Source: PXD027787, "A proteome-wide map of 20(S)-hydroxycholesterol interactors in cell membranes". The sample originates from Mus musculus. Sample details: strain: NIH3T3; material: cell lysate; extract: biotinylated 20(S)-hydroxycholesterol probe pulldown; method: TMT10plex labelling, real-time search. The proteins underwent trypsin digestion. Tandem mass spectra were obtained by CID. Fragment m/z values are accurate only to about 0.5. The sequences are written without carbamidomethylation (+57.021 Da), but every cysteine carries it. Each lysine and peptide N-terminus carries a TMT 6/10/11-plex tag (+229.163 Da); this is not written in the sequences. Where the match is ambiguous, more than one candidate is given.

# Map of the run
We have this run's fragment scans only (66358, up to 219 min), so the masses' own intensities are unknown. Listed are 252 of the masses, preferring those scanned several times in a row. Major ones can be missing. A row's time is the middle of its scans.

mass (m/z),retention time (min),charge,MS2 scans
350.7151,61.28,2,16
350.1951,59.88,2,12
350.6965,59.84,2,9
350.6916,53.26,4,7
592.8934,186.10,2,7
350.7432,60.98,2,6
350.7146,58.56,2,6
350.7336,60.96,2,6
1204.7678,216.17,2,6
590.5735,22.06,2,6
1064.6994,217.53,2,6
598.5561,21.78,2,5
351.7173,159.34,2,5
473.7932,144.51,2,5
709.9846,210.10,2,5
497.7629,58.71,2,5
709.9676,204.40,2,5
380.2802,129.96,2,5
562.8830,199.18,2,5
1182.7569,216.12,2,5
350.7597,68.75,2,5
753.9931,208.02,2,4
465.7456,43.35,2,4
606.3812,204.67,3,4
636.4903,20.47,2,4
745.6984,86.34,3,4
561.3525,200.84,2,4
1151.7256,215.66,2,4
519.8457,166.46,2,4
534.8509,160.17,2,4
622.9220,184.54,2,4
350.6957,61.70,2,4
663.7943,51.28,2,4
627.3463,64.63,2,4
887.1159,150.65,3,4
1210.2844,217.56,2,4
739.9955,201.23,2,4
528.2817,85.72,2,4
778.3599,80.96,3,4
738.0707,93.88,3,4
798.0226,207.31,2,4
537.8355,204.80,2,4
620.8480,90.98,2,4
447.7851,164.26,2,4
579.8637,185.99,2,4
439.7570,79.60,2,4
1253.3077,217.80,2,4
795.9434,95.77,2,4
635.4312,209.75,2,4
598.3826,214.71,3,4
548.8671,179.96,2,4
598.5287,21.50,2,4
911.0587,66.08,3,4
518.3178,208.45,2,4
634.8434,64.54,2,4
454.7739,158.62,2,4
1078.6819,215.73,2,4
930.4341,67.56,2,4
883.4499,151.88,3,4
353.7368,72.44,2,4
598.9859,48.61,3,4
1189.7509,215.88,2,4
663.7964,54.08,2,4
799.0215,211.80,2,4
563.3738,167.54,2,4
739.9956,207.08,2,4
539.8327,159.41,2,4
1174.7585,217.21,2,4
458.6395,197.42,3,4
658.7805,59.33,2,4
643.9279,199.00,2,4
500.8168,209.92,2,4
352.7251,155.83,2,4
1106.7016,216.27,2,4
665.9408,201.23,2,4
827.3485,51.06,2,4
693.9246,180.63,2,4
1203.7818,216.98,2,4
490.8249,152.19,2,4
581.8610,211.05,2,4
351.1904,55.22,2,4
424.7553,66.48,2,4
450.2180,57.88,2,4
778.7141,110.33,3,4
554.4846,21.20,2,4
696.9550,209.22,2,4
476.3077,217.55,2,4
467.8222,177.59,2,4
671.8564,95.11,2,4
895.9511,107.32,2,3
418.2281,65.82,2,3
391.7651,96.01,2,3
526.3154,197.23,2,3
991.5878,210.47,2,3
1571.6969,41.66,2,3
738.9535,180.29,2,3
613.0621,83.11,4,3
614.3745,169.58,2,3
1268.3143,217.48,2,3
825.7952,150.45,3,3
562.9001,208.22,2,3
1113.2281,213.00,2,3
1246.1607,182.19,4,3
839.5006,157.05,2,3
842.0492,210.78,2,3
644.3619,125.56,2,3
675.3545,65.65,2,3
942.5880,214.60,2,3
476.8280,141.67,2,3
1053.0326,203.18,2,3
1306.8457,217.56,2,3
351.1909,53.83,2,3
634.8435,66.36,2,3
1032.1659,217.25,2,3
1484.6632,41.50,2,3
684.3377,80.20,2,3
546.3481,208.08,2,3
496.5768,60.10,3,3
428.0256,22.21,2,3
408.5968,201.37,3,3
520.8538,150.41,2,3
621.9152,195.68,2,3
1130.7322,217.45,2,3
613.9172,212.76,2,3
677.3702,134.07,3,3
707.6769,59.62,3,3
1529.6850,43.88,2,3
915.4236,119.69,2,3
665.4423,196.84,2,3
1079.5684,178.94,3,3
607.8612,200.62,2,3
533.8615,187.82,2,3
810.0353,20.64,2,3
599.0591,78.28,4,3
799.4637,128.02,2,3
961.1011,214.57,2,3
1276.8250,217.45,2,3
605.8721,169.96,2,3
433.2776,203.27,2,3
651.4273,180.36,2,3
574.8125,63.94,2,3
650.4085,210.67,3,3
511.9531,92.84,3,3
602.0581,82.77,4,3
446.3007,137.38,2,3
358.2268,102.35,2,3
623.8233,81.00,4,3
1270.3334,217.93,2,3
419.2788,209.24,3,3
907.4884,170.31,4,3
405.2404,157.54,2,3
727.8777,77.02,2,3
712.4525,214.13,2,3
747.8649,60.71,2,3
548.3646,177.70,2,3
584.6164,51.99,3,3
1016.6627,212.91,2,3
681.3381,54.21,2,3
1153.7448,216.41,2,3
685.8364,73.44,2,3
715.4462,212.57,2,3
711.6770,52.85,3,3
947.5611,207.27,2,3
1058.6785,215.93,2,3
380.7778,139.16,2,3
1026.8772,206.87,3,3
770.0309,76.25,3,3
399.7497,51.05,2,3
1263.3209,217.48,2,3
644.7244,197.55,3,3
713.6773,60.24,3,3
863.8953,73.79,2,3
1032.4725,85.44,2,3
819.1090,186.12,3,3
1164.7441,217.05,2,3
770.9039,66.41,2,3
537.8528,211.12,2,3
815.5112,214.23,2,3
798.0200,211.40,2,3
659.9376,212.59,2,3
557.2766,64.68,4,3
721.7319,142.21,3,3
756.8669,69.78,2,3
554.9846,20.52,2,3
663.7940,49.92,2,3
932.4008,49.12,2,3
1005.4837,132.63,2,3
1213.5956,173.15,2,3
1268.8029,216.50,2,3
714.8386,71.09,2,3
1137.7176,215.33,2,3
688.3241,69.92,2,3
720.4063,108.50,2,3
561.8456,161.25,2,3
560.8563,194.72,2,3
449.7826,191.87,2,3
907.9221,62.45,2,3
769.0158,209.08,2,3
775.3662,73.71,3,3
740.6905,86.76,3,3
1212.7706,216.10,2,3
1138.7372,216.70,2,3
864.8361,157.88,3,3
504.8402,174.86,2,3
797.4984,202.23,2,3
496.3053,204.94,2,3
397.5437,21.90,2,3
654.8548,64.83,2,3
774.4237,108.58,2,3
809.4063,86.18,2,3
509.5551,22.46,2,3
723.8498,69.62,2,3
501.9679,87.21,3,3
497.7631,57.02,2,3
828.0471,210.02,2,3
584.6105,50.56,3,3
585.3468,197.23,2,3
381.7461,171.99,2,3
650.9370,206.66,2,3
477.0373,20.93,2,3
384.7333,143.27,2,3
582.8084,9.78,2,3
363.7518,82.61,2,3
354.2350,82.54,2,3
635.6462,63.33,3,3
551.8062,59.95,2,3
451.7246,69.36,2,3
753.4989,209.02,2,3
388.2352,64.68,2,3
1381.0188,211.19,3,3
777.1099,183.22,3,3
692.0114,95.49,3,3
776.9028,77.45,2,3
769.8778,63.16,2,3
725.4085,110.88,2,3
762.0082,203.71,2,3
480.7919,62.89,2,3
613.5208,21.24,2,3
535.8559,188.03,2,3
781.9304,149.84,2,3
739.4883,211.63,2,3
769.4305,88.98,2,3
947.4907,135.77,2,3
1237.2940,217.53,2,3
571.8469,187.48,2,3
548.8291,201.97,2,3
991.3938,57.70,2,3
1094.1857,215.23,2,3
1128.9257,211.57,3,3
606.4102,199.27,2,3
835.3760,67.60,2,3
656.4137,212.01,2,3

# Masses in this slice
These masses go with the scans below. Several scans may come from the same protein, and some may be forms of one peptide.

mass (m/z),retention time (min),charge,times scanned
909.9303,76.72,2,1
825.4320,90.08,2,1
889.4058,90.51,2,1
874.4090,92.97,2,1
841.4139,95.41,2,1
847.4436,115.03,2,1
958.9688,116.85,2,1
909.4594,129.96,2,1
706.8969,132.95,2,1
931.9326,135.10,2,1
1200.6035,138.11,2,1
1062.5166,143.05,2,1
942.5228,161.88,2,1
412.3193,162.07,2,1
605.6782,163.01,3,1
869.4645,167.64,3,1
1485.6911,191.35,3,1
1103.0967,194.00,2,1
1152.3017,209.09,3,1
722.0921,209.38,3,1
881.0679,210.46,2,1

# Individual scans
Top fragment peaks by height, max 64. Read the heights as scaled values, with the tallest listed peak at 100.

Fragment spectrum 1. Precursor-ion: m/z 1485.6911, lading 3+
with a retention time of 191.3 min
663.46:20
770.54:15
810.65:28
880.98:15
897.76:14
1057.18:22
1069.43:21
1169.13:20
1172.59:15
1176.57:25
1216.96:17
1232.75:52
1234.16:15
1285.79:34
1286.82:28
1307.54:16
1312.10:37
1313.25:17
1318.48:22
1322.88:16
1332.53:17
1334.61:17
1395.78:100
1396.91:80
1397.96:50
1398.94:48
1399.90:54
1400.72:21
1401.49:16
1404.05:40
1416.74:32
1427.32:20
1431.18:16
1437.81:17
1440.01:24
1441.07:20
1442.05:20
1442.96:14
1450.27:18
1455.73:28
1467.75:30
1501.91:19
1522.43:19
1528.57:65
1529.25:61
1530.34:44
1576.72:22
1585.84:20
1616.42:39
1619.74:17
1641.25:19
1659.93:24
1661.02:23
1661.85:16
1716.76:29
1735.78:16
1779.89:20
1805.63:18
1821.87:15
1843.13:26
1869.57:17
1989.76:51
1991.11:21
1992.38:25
Annotated peaks: 663.46 y3, 810.65 y4, 897.76 y5, 1395.78 y10, 1232.75 y20 2+, 1528.57 y25 2+, 770.54 b5, 1172.59 b9, 1285.79 b10, 1659.93 b13, 1641.25 y27 2+ or b29-H2O 2+, 1286.82 b10 iso1, 1396.91 y10 iso1, 1661.02 b13 iso1
Proposed peptide: VNVEVSAEDLLTCCGIQCGDGCNGGYPSGAWSFWTK via the M+2 peak
Posterior probability: 0.60
Not ruled out: VNVEVSAEDLLTCCGIQCGDGCN(deam)GGYPSGAWSFWTK via the M+1 peak - 0.25
Source protein: Cathepsin B (Ctsb, P10605)

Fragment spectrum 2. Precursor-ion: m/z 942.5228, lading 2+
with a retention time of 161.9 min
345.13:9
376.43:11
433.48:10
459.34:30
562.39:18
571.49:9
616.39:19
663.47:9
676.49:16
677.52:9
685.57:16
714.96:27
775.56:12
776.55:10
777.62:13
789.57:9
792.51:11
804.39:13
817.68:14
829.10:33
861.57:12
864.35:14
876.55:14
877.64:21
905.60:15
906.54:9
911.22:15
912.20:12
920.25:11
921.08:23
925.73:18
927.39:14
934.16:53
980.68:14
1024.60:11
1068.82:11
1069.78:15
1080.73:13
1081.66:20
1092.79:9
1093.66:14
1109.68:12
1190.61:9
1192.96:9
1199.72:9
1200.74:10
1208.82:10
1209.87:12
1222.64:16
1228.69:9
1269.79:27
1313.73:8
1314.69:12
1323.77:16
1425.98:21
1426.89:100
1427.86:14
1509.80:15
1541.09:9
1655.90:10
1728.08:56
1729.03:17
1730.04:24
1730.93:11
Annotated peaks: 376.43 y1, 562.39 y2, 676.49 y3, 775.56 y4, 876.55 y5, 1080.73 y7, 1425.98 y10, 777.62 y11 2+, 459.34 b2, 804.39 b5, 861.57 b6, 1109.68 b8, 1208.82 b9, 1190.61 b9-H2O, 677.52 y3 iso1
Proposed peptide: TQPTFGFTVNWK
Posterior probability: 0.99
Source protein: Avidin (AVD, P02701, Gallus gallus), a common contaminant

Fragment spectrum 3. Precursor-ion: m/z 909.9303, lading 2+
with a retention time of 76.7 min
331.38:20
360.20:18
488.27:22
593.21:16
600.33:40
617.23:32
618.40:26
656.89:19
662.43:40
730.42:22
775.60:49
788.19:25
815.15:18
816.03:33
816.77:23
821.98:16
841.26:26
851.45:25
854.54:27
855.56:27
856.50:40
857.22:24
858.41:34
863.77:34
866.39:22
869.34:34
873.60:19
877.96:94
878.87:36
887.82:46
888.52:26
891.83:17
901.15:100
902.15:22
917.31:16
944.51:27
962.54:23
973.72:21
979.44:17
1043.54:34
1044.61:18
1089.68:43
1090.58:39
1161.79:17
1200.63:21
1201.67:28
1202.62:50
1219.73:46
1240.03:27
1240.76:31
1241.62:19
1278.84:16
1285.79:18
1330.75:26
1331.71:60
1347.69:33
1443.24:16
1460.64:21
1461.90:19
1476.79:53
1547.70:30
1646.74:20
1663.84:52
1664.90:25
Annotated peaks: 600.33 y5, 858.41 y7, 1202.62 y10, 1331.71 y11, 1460.64 y12, 488.27 b2, 617.23 b3, 775.60 b5, 1219.73 b8, 1347.69 b9, 1476.79 b10, 1547.70 b11, 1201.67 b8-H2O, 1330.75 b9-NH3, 331.38 a1, 901.15 parent-H2O 2+
Proposed peptide: EEEGTWQ(deam)EQEAPR
Posterior probability: 0.75
Not ruled out: EEEGTWQEQ(deam)EAPR - 0.10
Source protein: [F-actin]-monooxygenase MICAL2 (Mical2, Q8BML1)

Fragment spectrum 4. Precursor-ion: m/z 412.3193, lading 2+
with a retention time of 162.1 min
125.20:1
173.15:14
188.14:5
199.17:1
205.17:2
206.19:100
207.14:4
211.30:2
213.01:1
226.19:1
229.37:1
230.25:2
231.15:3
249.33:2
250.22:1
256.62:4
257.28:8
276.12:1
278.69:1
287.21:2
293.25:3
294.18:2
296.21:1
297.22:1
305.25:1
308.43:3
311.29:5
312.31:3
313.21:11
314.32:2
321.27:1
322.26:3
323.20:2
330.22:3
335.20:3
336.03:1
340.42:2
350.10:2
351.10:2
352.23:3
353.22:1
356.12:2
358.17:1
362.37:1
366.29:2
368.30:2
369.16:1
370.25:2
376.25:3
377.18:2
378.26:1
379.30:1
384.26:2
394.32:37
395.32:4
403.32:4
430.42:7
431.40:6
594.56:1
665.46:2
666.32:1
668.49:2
Annotated peaks: nothing assigned
Proposed peptide: no peptide assigned

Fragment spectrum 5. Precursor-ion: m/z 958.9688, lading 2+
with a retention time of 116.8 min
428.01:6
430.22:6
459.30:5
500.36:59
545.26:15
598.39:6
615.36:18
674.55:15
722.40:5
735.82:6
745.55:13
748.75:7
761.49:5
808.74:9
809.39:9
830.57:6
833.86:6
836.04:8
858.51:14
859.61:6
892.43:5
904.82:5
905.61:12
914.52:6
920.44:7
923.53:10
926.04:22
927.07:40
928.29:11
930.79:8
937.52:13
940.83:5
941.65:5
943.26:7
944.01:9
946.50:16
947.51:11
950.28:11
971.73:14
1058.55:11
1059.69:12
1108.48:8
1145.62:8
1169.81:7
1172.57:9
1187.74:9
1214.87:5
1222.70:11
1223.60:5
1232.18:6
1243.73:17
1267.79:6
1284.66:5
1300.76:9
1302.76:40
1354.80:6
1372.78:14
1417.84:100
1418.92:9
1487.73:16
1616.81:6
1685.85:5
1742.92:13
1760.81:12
Annotated peaks: 500.36 y4, 615.36 y5, 946.50 y8, 1059.69 y9, 1172.57 y10, 1243.73 y11, 1372.78 y12, 1487.73 y13, 1616.81 y14, 545.26 b3, 674.55 b4, 745.55 b5, 858.51 b6, 971.73 b7, 1058.55 b8, 1187.74 b9, 1302.76 b10, 1417.84 b11, 1742.92 b14, 598.39 y5-NH3, 1354.80 y12-H2O, 1169.81 b9-H2O, 1284.66 b10-H2O, 830.57 a6, 950.28 parent-H2O 2+, 947.51 y8 iso1, 1418.92 b11 iso1
Proposed peptide: AEDEALLSEDDPIDR
Posterior probability: 0.99
Source protein: Neurogenic locus notch homolog protein 2 (Notch2, O35516)

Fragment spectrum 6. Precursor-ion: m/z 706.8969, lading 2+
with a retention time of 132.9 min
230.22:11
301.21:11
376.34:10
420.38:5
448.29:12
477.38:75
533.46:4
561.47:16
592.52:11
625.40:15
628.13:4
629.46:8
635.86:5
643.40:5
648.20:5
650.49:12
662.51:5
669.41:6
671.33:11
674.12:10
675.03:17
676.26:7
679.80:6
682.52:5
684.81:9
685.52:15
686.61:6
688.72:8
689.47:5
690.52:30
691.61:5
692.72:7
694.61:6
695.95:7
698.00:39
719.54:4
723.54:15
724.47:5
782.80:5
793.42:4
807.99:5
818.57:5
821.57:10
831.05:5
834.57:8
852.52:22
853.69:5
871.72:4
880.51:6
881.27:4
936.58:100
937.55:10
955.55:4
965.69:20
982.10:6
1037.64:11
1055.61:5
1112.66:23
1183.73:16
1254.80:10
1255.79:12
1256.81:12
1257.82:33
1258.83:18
Annotated peaks: 376.34 y1, 477.38 y2, 592.52 y3, 723.54 y4, 852.52 y5, 965.69 y6, 1112.66 y7, 301.21 b1, 448.29 b2, 561.47 b3, 690.52 b4, 821.57 b5, 936.58 b6, 1037.64 b7, 834.57 y5-H2O, 420.38 a2, 533.46 a3, 662.51 a4, 698.00 parent-H2O 2+, 691.61 b4 iso1, 724.47 y4 iso1, 853.69 y5 iso1, 937.55 b6 iso1
Proposed peptide: AFLEMDTK
Posterior probability: 0.99
Source protein: Alpha-mannosidase 2 (Man2a1, P27046)

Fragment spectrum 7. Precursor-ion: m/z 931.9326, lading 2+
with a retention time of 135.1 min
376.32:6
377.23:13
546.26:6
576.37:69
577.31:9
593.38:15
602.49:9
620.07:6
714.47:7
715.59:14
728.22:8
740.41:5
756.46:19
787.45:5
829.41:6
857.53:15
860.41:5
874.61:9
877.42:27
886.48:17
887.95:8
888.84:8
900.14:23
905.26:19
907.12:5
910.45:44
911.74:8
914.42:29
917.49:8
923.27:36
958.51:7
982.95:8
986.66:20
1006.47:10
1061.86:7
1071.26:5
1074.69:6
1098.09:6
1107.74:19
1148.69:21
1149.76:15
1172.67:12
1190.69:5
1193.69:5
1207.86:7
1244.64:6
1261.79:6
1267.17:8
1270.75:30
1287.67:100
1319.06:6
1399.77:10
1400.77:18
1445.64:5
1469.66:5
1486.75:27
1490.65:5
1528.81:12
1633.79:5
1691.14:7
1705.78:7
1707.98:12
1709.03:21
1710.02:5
Annotated peaks: 576.37 y4, 877.42 y6, 1006.47 y7, 1107.74 y8, 1270.75 y9, 1399.77 y10, 1486.75 y11, 377.23 b1, 593.38 b3, 756.46 b4, 857.53 b5, 986.66 b6, 1172.67 b7, 1287.67 b8, 1400.77 b9, 1528.81 b10, 860.41 y6-NH3, 1469.66 y11-NH3, 829.41 a5, 958.51 a6, 923.27 parent-H2O 2+, 577.31 y4 iso1
Proposed peptide: FSEYTEWDLQCR
Posterior probability: 0.99
Source protein: Alpha-mannosidase 2 (Man2a1, P27046)

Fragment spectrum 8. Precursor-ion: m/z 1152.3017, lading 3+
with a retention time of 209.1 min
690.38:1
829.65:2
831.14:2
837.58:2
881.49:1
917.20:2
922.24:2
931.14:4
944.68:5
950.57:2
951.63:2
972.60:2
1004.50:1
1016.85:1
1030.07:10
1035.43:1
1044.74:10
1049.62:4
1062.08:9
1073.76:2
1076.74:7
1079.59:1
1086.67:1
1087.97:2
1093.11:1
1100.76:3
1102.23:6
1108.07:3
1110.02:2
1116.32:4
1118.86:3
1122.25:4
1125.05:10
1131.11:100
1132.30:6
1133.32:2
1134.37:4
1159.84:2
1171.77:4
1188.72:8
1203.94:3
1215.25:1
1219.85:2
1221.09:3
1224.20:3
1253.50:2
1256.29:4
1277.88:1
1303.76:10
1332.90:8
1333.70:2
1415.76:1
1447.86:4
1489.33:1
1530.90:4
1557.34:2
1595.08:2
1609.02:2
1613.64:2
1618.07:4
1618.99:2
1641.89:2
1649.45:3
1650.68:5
Annotated peaks: 837.58 y7, 950.57 y8, 1049.62 y9, 1332.90 y12, 1076.74 y17 2+, 1134.37 y18 2+, 1256.29 y20 2+, 944.68 b4, 1073.76 b5, 1188.72 b6, 1303.76 b7, 931.14 b10 2+, 1062.08 b12 2+, 1118.86 b13 2+, 1203.94 b15 2+, 1253.50 b16 2+, 1125.05 y18-H2O 2+, 1171.77 b6-NH3, 1333.70 y12 iso1
Proposed peptide: IKEDEDDKTVM(ox)DLAVVLFETATLR
Posterior probability: 0.99
Source protein: Endoplasmin (Hsp90b1, P08113)

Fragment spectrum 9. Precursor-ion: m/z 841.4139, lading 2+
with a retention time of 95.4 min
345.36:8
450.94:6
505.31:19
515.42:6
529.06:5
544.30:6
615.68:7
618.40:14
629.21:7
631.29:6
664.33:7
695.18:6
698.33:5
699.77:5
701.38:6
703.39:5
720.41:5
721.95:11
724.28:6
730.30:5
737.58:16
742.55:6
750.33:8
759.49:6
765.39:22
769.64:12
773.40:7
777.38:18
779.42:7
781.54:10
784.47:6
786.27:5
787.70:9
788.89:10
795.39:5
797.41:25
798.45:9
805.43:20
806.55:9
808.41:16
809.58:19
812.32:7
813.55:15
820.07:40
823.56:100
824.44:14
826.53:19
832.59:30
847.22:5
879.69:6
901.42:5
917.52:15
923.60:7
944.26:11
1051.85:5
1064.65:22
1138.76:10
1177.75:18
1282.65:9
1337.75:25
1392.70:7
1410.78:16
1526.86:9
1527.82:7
Annotated peaks: 544.30 y5, 631.29 y6, 759.49 y7, 917.52 y9, 1064.65 y10, 1177.75 y11, 1337.75 y12, 345.36 b1, 505.31 b2, 618.40 b3, 765.39 b4, 923.60 b6, 1138.76 b8, 1282.65 b10, 1410.78 b11, 742.55 y7-NH3, 1392.70 b11-H2O, 832.59 parent-H2O 2+
Proposed peptide: DCLFASQSGSQPR
Posterior probability: 0.99
Source protein: Alpha-mannosidase 2 (Man2a1, P27046)

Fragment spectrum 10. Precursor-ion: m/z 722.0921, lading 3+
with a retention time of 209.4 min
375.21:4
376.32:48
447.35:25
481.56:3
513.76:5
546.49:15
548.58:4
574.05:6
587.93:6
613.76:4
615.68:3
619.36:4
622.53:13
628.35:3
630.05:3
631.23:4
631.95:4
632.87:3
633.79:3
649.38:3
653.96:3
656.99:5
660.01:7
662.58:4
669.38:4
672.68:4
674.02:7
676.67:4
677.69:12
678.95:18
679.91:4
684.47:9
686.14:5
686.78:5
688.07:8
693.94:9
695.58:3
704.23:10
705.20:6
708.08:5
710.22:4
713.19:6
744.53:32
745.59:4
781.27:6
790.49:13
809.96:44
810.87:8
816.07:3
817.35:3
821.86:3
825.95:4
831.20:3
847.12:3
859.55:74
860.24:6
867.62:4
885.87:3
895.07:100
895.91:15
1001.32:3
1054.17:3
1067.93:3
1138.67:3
Annotated peaks: 376.32 y1, 447.35 y2, 546.49 y3, 790.49 y5, 744.53 b13 2+, 809.96 b14 2+, 859.55 b15 2+, 622.53 b11-H2O 2+, 678.95 b12-H2O 2+
Proposed peptide: FM(ox)PAGLIAGASLLMVAK
Posterior probability: 0.90
Source protein: Transmembrane protein 14C (Tmem14c, Q9CQN6)

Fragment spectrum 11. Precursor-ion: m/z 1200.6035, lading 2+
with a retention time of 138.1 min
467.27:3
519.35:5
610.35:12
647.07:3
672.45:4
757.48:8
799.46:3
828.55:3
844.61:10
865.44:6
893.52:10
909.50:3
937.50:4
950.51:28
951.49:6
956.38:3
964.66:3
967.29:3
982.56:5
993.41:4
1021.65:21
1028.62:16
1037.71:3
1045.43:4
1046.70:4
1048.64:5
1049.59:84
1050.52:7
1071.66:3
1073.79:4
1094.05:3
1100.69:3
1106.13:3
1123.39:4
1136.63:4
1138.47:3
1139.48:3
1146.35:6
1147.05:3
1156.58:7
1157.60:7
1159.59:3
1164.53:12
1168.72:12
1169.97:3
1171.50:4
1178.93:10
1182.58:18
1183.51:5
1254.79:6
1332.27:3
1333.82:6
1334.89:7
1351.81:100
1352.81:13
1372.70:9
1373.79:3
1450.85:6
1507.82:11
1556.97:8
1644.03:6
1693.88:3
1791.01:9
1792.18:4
Annotated peaks: 757.48 y7, 844.61 y8, 1028.62 y10, 1157.60 y11, 1254.79 y12, 1351.81 y13, 1450.85 y14, 1507.82 y15, 1693.88 y16, 1791.01 y17, 610.35 b3, 893.52 b5, 950.51 b6, 1049.59 b7, 1372.70 b10, 1556.97 b12, 1644.03 b13, 1333.82 y13-H2O, 865.44 a5, 1021.65 a7, 951.49 b6 iso1, 1050.52 b7 iso1, 1352.81 y13 iso1, 1373.79 b10 iso1, 1792.18 y17 iso1
Proposed peptide: YGCPWGVPPEAISPGNVQSR
Posterior probability: 0.99
Source protein: Alpha-mannosidase 2 (Man2a1, P27046)

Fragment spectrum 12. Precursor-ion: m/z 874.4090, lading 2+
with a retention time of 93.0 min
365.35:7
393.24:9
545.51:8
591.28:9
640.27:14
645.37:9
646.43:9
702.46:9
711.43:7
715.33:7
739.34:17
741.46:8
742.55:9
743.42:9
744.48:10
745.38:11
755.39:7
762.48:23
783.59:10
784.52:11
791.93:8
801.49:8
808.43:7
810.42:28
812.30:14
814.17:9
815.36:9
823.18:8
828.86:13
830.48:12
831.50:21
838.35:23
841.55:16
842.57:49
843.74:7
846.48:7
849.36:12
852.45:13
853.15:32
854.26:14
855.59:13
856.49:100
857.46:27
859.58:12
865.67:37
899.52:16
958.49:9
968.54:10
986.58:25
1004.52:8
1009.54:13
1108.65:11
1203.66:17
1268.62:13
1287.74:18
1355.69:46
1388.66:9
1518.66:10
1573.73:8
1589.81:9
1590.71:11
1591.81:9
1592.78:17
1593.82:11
Annotated peaks: 762.48 y7, 849.36 y8, 1009.54 y9, 1108.65 y10, 1268.62 y11, 1355.69 y12, 393.24 b1, 640.27 b3, 739.34 b4, 899.52 b5, 986.58 b6, 1287.74 b9, 1388.66 b10, 1573.73 b12, 591.28 y5-NH3, 744.48 y7-H2O, 831.50 y8-H2O, 968.54 b6-H2O, 365.35 a1, 711.43 a4, 958.49 a6, 865.67 parent-H2O 2+
Proposed peptide: YSCVCSPGFTGQR
Posterior probability: 0.99
Source protein: Neurogenic locus notch homolog protein 2 (Notch2, O35516)

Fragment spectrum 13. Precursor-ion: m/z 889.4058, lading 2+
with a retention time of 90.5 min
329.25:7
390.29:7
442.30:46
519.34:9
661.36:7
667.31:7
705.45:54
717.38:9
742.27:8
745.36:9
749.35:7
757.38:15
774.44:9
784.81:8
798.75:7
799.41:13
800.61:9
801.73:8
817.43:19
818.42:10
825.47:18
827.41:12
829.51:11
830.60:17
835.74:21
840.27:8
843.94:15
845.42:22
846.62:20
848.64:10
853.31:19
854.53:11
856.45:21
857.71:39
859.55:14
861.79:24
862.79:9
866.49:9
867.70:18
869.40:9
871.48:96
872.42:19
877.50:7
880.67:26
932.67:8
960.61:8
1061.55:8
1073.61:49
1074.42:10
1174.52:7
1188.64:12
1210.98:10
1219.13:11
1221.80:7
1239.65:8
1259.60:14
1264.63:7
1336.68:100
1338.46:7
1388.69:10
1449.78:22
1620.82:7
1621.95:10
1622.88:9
Annotated peaks: 329.25 y3, 442.30 y4, 717.38 y6, 960.61 y8, 1073.61 y9, 1188.64 y10, 1259.60 y11, 1388.69 y12, 390.29 b1, 519.34 b2, 705.45 b4, 932.67 b6, 1061.55 b7, 1221.80 b8, 1336.68 b9, 1449.78 b10, 829.51 y7-NH3, 880.67 parent-H2O 2+, 1074.42 y9 iso1
Proposed peptide: CEADINECDIPGR
Posterior probability: 0.99
Source protein: Neurogenic locus notch homolog protein 2 (Notch2, O35516)

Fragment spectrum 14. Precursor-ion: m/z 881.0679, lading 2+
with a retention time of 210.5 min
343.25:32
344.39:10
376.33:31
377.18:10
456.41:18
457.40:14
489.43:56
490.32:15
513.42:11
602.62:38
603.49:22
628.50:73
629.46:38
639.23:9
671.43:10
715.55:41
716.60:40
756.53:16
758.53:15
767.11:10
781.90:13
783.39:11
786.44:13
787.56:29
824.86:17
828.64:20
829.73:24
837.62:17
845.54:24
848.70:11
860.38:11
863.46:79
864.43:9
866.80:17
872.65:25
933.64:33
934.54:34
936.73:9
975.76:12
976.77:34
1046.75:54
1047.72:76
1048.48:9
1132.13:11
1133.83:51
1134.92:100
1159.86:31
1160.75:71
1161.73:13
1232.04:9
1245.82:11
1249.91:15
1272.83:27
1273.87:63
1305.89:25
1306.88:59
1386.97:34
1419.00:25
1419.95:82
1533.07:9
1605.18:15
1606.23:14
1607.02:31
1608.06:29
Annotated peaks: 376.33 y1, 489.43 y2, 602.62 y3, 828.64 y5, 975.76 y6, 1046.75 y7, 1133.83 y8, 1305.89 y10, 1419.00 y11, 343.25 b1, 456.41 b2, 513.42 b3, 628.50 b4, 786.44 b6, 933.64 b7, 1159.86 b9, 1272.83 b10, 758.53 a6, 715.55 b5 or y4, 377.18 y1 iso1, 490.32 y2 iso1, 629.46 b4 iso1
Proposed peptide: IIGDSAFLLILK
Posterior probability: 0.99
Source protein: Alpha-mannosidase 2 (Man2a1, P27046)

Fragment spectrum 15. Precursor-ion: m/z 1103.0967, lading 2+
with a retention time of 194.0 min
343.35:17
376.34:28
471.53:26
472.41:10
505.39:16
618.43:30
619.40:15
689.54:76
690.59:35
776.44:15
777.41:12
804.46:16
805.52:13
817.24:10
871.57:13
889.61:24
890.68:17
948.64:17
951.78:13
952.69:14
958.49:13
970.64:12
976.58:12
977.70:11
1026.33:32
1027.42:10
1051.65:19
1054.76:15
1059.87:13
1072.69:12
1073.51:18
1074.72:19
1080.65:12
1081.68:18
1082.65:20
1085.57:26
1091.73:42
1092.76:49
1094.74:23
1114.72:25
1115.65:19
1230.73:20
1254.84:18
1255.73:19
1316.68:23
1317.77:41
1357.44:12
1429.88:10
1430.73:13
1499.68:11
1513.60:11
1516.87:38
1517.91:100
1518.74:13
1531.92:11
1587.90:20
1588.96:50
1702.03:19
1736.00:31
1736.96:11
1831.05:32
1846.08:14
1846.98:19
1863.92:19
Annotated peaks: 376.34 y1, 505.39 y2, 689.54 y4, 804.46 y5, 1114.72 y7, 1316.68 y9, 1429.88 y10, 343.35 b1, 471.53 b2, 776.44 b5, 889.61 b6, 976.58 b7, 1091.73 b8, 1254.84 b9, 1516.87 b11, 1846.08 y14-NH3, 871.57 b6-H2O, 1074.72 b8-NH3, 948.64 a7, 618.43 b3 or y3, 1587.90 y12 or b12, 472.41 b2 iso1, 690.59 y4 iso1, 890.68 b6 iso1, 1115.65 y7 iso1, 1846.98 y14-NH3 iso1
Proposed peptide: IQFGTLSDYFDALEK
Posterior probability: 0.99
Source protein: Alpha-mannosidase 2 (Man2a1, P27046)

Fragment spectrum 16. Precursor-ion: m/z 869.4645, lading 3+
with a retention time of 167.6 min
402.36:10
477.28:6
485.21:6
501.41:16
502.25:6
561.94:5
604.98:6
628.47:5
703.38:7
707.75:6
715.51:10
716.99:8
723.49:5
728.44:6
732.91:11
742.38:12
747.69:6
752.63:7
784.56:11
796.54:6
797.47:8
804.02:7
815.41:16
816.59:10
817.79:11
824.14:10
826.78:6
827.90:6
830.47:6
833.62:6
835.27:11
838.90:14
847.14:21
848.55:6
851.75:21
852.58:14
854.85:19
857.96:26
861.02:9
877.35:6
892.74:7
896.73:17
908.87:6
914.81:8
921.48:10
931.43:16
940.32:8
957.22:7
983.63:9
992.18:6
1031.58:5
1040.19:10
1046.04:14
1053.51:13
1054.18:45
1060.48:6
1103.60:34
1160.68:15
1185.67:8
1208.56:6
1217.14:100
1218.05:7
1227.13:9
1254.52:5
Annotated peaks: 402.36 y3, 501.41 y4, 728.44 y6, 815.41 y7, 1031.58 b7, 1160.68 b8, 716.99 b11 2+, 847.14 b13 2+, 896.73 b14 2+, 1053.51 b17 2+, 1217.14 b20 2+, 797.47 y7-H2O, 715.51 b4-H2O or y13-NH3 2+, 502.25 y4 iso1, 816.59 y7 iso1
Proposed peptide: LYNIQGIEGQSMEVSNIVNIR
Posterior probability: 0.90
Source protein: Alpha-mannosidase 2 (Man2a1, P27046)

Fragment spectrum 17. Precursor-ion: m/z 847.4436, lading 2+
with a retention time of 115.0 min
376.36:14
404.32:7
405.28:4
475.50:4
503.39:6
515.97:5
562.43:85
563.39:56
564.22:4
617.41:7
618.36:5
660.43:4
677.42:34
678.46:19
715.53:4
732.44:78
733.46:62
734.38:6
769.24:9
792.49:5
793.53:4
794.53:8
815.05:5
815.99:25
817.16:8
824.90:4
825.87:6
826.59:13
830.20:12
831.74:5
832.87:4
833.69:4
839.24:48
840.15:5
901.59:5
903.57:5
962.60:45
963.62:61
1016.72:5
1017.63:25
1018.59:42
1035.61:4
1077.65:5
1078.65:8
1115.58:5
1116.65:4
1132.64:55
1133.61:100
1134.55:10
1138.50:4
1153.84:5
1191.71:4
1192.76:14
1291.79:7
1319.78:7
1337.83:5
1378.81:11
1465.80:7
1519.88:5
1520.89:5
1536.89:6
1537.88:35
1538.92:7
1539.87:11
Annotated peaks: 562.43 y2, 677.42 y3, 792.49 y4, 962.60 y6, 1077.65 y7, 1191.71 y8, 404.32 b2, 503.39 b3, 617.41 b4, 732.44 b5, 1017.63 b8, 1132.64 b9, 660.43 y3-NH3, 715.53 b5-NH3, 1115.58 b9-NH3, 475.50 a3, 376.36 y1 or a2, 678.46 y3 iso1, 1116.65 b9-NH3 iso1
Proposed peptide: SSVNDIGDDWK
Posterior probability: 0.99
Source protein: Avidin (AVD, P02701, Gallus gallus), a common contaminant

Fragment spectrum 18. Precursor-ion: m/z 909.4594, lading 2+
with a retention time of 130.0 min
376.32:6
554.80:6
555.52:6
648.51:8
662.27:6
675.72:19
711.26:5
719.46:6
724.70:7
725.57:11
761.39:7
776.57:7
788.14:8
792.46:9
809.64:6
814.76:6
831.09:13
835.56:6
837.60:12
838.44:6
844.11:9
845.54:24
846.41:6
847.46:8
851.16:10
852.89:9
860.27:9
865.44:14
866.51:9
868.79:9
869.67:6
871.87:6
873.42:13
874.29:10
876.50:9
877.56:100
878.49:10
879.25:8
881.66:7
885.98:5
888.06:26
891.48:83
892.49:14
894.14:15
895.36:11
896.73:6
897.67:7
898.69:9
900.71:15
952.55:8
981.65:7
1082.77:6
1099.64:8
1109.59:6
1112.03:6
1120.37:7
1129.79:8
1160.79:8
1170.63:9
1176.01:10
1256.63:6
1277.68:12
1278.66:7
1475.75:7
Annotated peaks: 376.32 y1, 837.60 y5, 952.55 y6, 1099.64 y7, 1170.63 y8, 1475.75 y11, 648.51 b4, 719.46 b5, 981.65 b7, 1256.63 b9, 900.71 parent-H2O 2+, 838.44 y5 iso1
Proposed peptide: LAAYAFDCDEGK
Posterior probability: 0.90
Source protein: [F-actin]-monooxygenase MICAL2 (Mical2, Q8BML1)

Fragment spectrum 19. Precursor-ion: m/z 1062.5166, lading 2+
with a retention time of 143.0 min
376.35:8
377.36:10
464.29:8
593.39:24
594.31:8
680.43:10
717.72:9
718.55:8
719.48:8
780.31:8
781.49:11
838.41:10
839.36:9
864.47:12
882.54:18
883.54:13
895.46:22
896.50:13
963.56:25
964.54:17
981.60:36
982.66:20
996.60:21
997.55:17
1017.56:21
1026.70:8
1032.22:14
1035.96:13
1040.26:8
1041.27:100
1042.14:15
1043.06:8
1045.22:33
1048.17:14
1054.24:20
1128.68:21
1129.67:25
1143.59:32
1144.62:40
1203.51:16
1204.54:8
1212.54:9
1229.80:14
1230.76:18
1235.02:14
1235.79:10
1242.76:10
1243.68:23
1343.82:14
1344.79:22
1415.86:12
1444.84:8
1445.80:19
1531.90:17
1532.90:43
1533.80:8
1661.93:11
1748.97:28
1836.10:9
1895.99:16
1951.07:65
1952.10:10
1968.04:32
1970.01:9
Annotated peaks: 838.41 y6, 895.46 y7, 996.60 y8, 1143.59 y9, 1242.76 y10, 1343.82 y11, 1444.84 y12, 1531.90 y13, 377.36 b1, 464.29 b2, 593.39 b3, 680.43 b4, 781.49 b5, 882.54 b6, 981.60 b7, 1128.68 b8, 1229.80 b9, 864.47 b6-H2O, 963.56 b7-H2O, 594.31 b3 iso1, 896.50 y7 iso1, 964.54 b7-H2O iso1, 982.66 b7 iso1, 997.55 y8 iso1
Proposed peptide: FSESTTVFTGQCFIDR
Posterior probability: 0.99
Source protein: Avidin (AVD, P02701, Gallus gallus), a common contaminant

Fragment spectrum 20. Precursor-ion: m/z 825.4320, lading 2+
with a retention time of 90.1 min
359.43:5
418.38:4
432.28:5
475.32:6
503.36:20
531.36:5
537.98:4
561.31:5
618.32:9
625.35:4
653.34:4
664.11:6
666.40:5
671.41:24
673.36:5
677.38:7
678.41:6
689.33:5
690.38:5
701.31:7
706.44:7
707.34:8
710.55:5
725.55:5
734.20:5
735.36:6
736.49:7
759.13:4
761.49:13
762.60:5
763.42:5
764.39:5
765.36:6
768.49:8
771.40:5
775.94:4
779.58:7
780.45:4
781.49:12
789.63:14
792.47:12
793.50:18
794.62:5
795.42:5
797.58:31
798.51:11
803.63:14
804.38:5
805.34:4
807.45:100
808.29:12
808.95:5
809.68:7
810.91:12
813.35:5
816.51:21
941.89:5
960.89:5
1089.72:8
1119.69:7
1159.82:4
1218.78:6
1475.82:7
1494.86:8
Annotated peaks: 432.28 y3, 561.31 y4, 803.63 y6, 1119.69 y9, 418.38 b2, 531.36 b3, 618.32 b4, 1089.72 b8, 1218.78 b9, 1475.82 b11, 673.36 y5-NH3, 503.36 a3, 816.51 parent-H2O 2+
Proposed peptide: STLSTQLEEQER
Posterior probability: 0.99
Source protein: Kinesin-like protein KIFC1 (Kifc1, Q9QWT9)

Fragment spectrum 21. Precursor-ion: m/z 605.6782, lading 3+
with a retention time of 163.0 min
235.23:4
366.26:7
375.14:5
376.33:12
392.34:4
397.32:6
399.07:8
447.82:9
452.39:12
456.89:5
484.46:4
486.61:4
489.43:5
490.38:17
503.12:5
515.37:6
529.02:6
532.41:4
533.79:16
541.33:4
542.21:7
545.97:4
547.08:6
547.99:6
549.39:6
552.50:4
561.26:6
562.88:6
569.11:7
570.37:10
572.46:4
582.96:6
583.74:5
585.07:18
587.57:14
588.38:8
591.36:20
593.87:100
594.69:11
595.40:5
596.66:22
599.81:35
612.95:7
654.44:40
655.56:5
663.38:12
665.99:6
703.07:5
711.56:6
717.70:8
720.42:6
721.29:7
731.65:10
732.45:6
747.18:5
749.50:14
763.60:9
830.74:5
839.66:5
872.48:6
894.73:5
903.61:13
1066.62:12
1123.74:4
Annotated peaks: 376.33 y1, 490.38 y2, 591.36 y3, 749.50 y5, 456.89 y6 2+, 903.61 b5, 452.39 b5 2+, 1066.62 b6, 533.79 b6 2+, 1123.74 b7, 612.95 b8 2+, 663.38 b9 2+, 720.42 b10 2+, 447.82 y6-H2O 2+, 654.44 b9-H2O 2+, 599.81 parent-H2O 3+
Proposed peptide: VQFLWYGTTNK
Posterior probability: 0.99
Source protein: Alpha-mannosidase 2 (Man2a1, P27046)

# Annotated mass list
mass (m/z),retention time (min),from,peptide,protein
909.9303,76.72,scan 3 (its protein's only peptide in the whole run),EEEGTWQ(deam)EQEAPR (uncertain),Mical2 (rests on one peptide)
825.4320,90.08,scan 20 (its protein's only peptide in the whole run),STLSTQLEEQER,Kifc1 (rests on one peptide)
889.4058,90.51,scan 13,CEADINECDIPGR,Notch2
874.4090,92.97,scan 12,YSCVCSPGFTGQR,Notch2
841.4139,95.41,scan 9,DCLFASQSGSQPR,Man2a1
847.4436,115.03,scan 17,SSVNDIGDDWK,"AVD of Gallus gallus, a contaminant"
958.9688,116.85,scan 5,AEDEALLSEDDPIDR,Notch2
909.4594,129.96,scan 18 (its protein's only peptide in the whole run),LAAYAFDCDEGK,Mical2 (rests on one peptide)
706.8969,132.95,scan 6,AFLEMDTK,Man2a1
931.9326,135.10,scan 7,FSEYTEWDLQCR,Man2a1
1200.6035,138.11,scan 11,YGCPWGVPPEAISPGNVQSR,Man2a1
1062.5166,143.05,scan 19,FSESTTVFTGQCFIDR,"AVD of Gallus gallus, a contaminant"
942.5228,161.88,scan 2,TQPTFGFTVNWK,"AVD of Gallus gallus, a contaminant"
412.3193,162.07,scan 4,not assigned,-
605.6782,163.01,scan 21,VQFLWYGTTNK,Man2a1
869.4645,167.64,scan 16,LYNIQGIEGQSMEVSNIVNIR,Man2a1
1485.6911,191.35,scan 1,VNVEVSAEDLLTCCGIQCGDGCNGGYPSGAWSFWTK via the M+2 peak (uncertain),Ctsb
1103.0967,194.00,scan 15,IQFGTLSDYFDALEK,Man2a1
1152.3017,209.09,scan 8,IKEDEDDKTVM(ox)DLAVVLFETATLR,Hsp90b1
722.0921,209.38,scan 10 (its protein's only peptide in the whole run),FM(ox)PAGLIAGASLLMVAK,Tmem14c (rests on one peptide)
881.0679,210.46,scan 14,IIGDSAFLLILK,Man2a1

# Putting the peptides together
- Scans 2, 17 and 19: 3 peptides of Avidin (AVD, P02701, Gallus gallus), a common contaminant. These scans cover residues 84-111 and 125-135 of its 152 residues.
- Scans 3 and 18: 2 peptides of [F-actin]-monooxygenase MICAL2 (Mical2, Q8BML1). These scans cover residues 1029-1040 and 1068-1080 of its 1951 residues.
- Scans 5, 12 and 13: 3 peptides of Neurogenic locus notch homolog protein 2 (Notch2, O35516). These scans cover residues 179-191, 666-678 and 1773-1787 of its 2473 residues.
- Scans 6, 7, 9, 11, 14, 15, 16 and 21: 8 peptides of Alpha-mannosidase 2 (Man2a1, P27046). These scans cover residues 114-126, 379-398, 428-439, 458-472, 597-608, 620-627, 792-802 and 852-872 of its 1150 residues.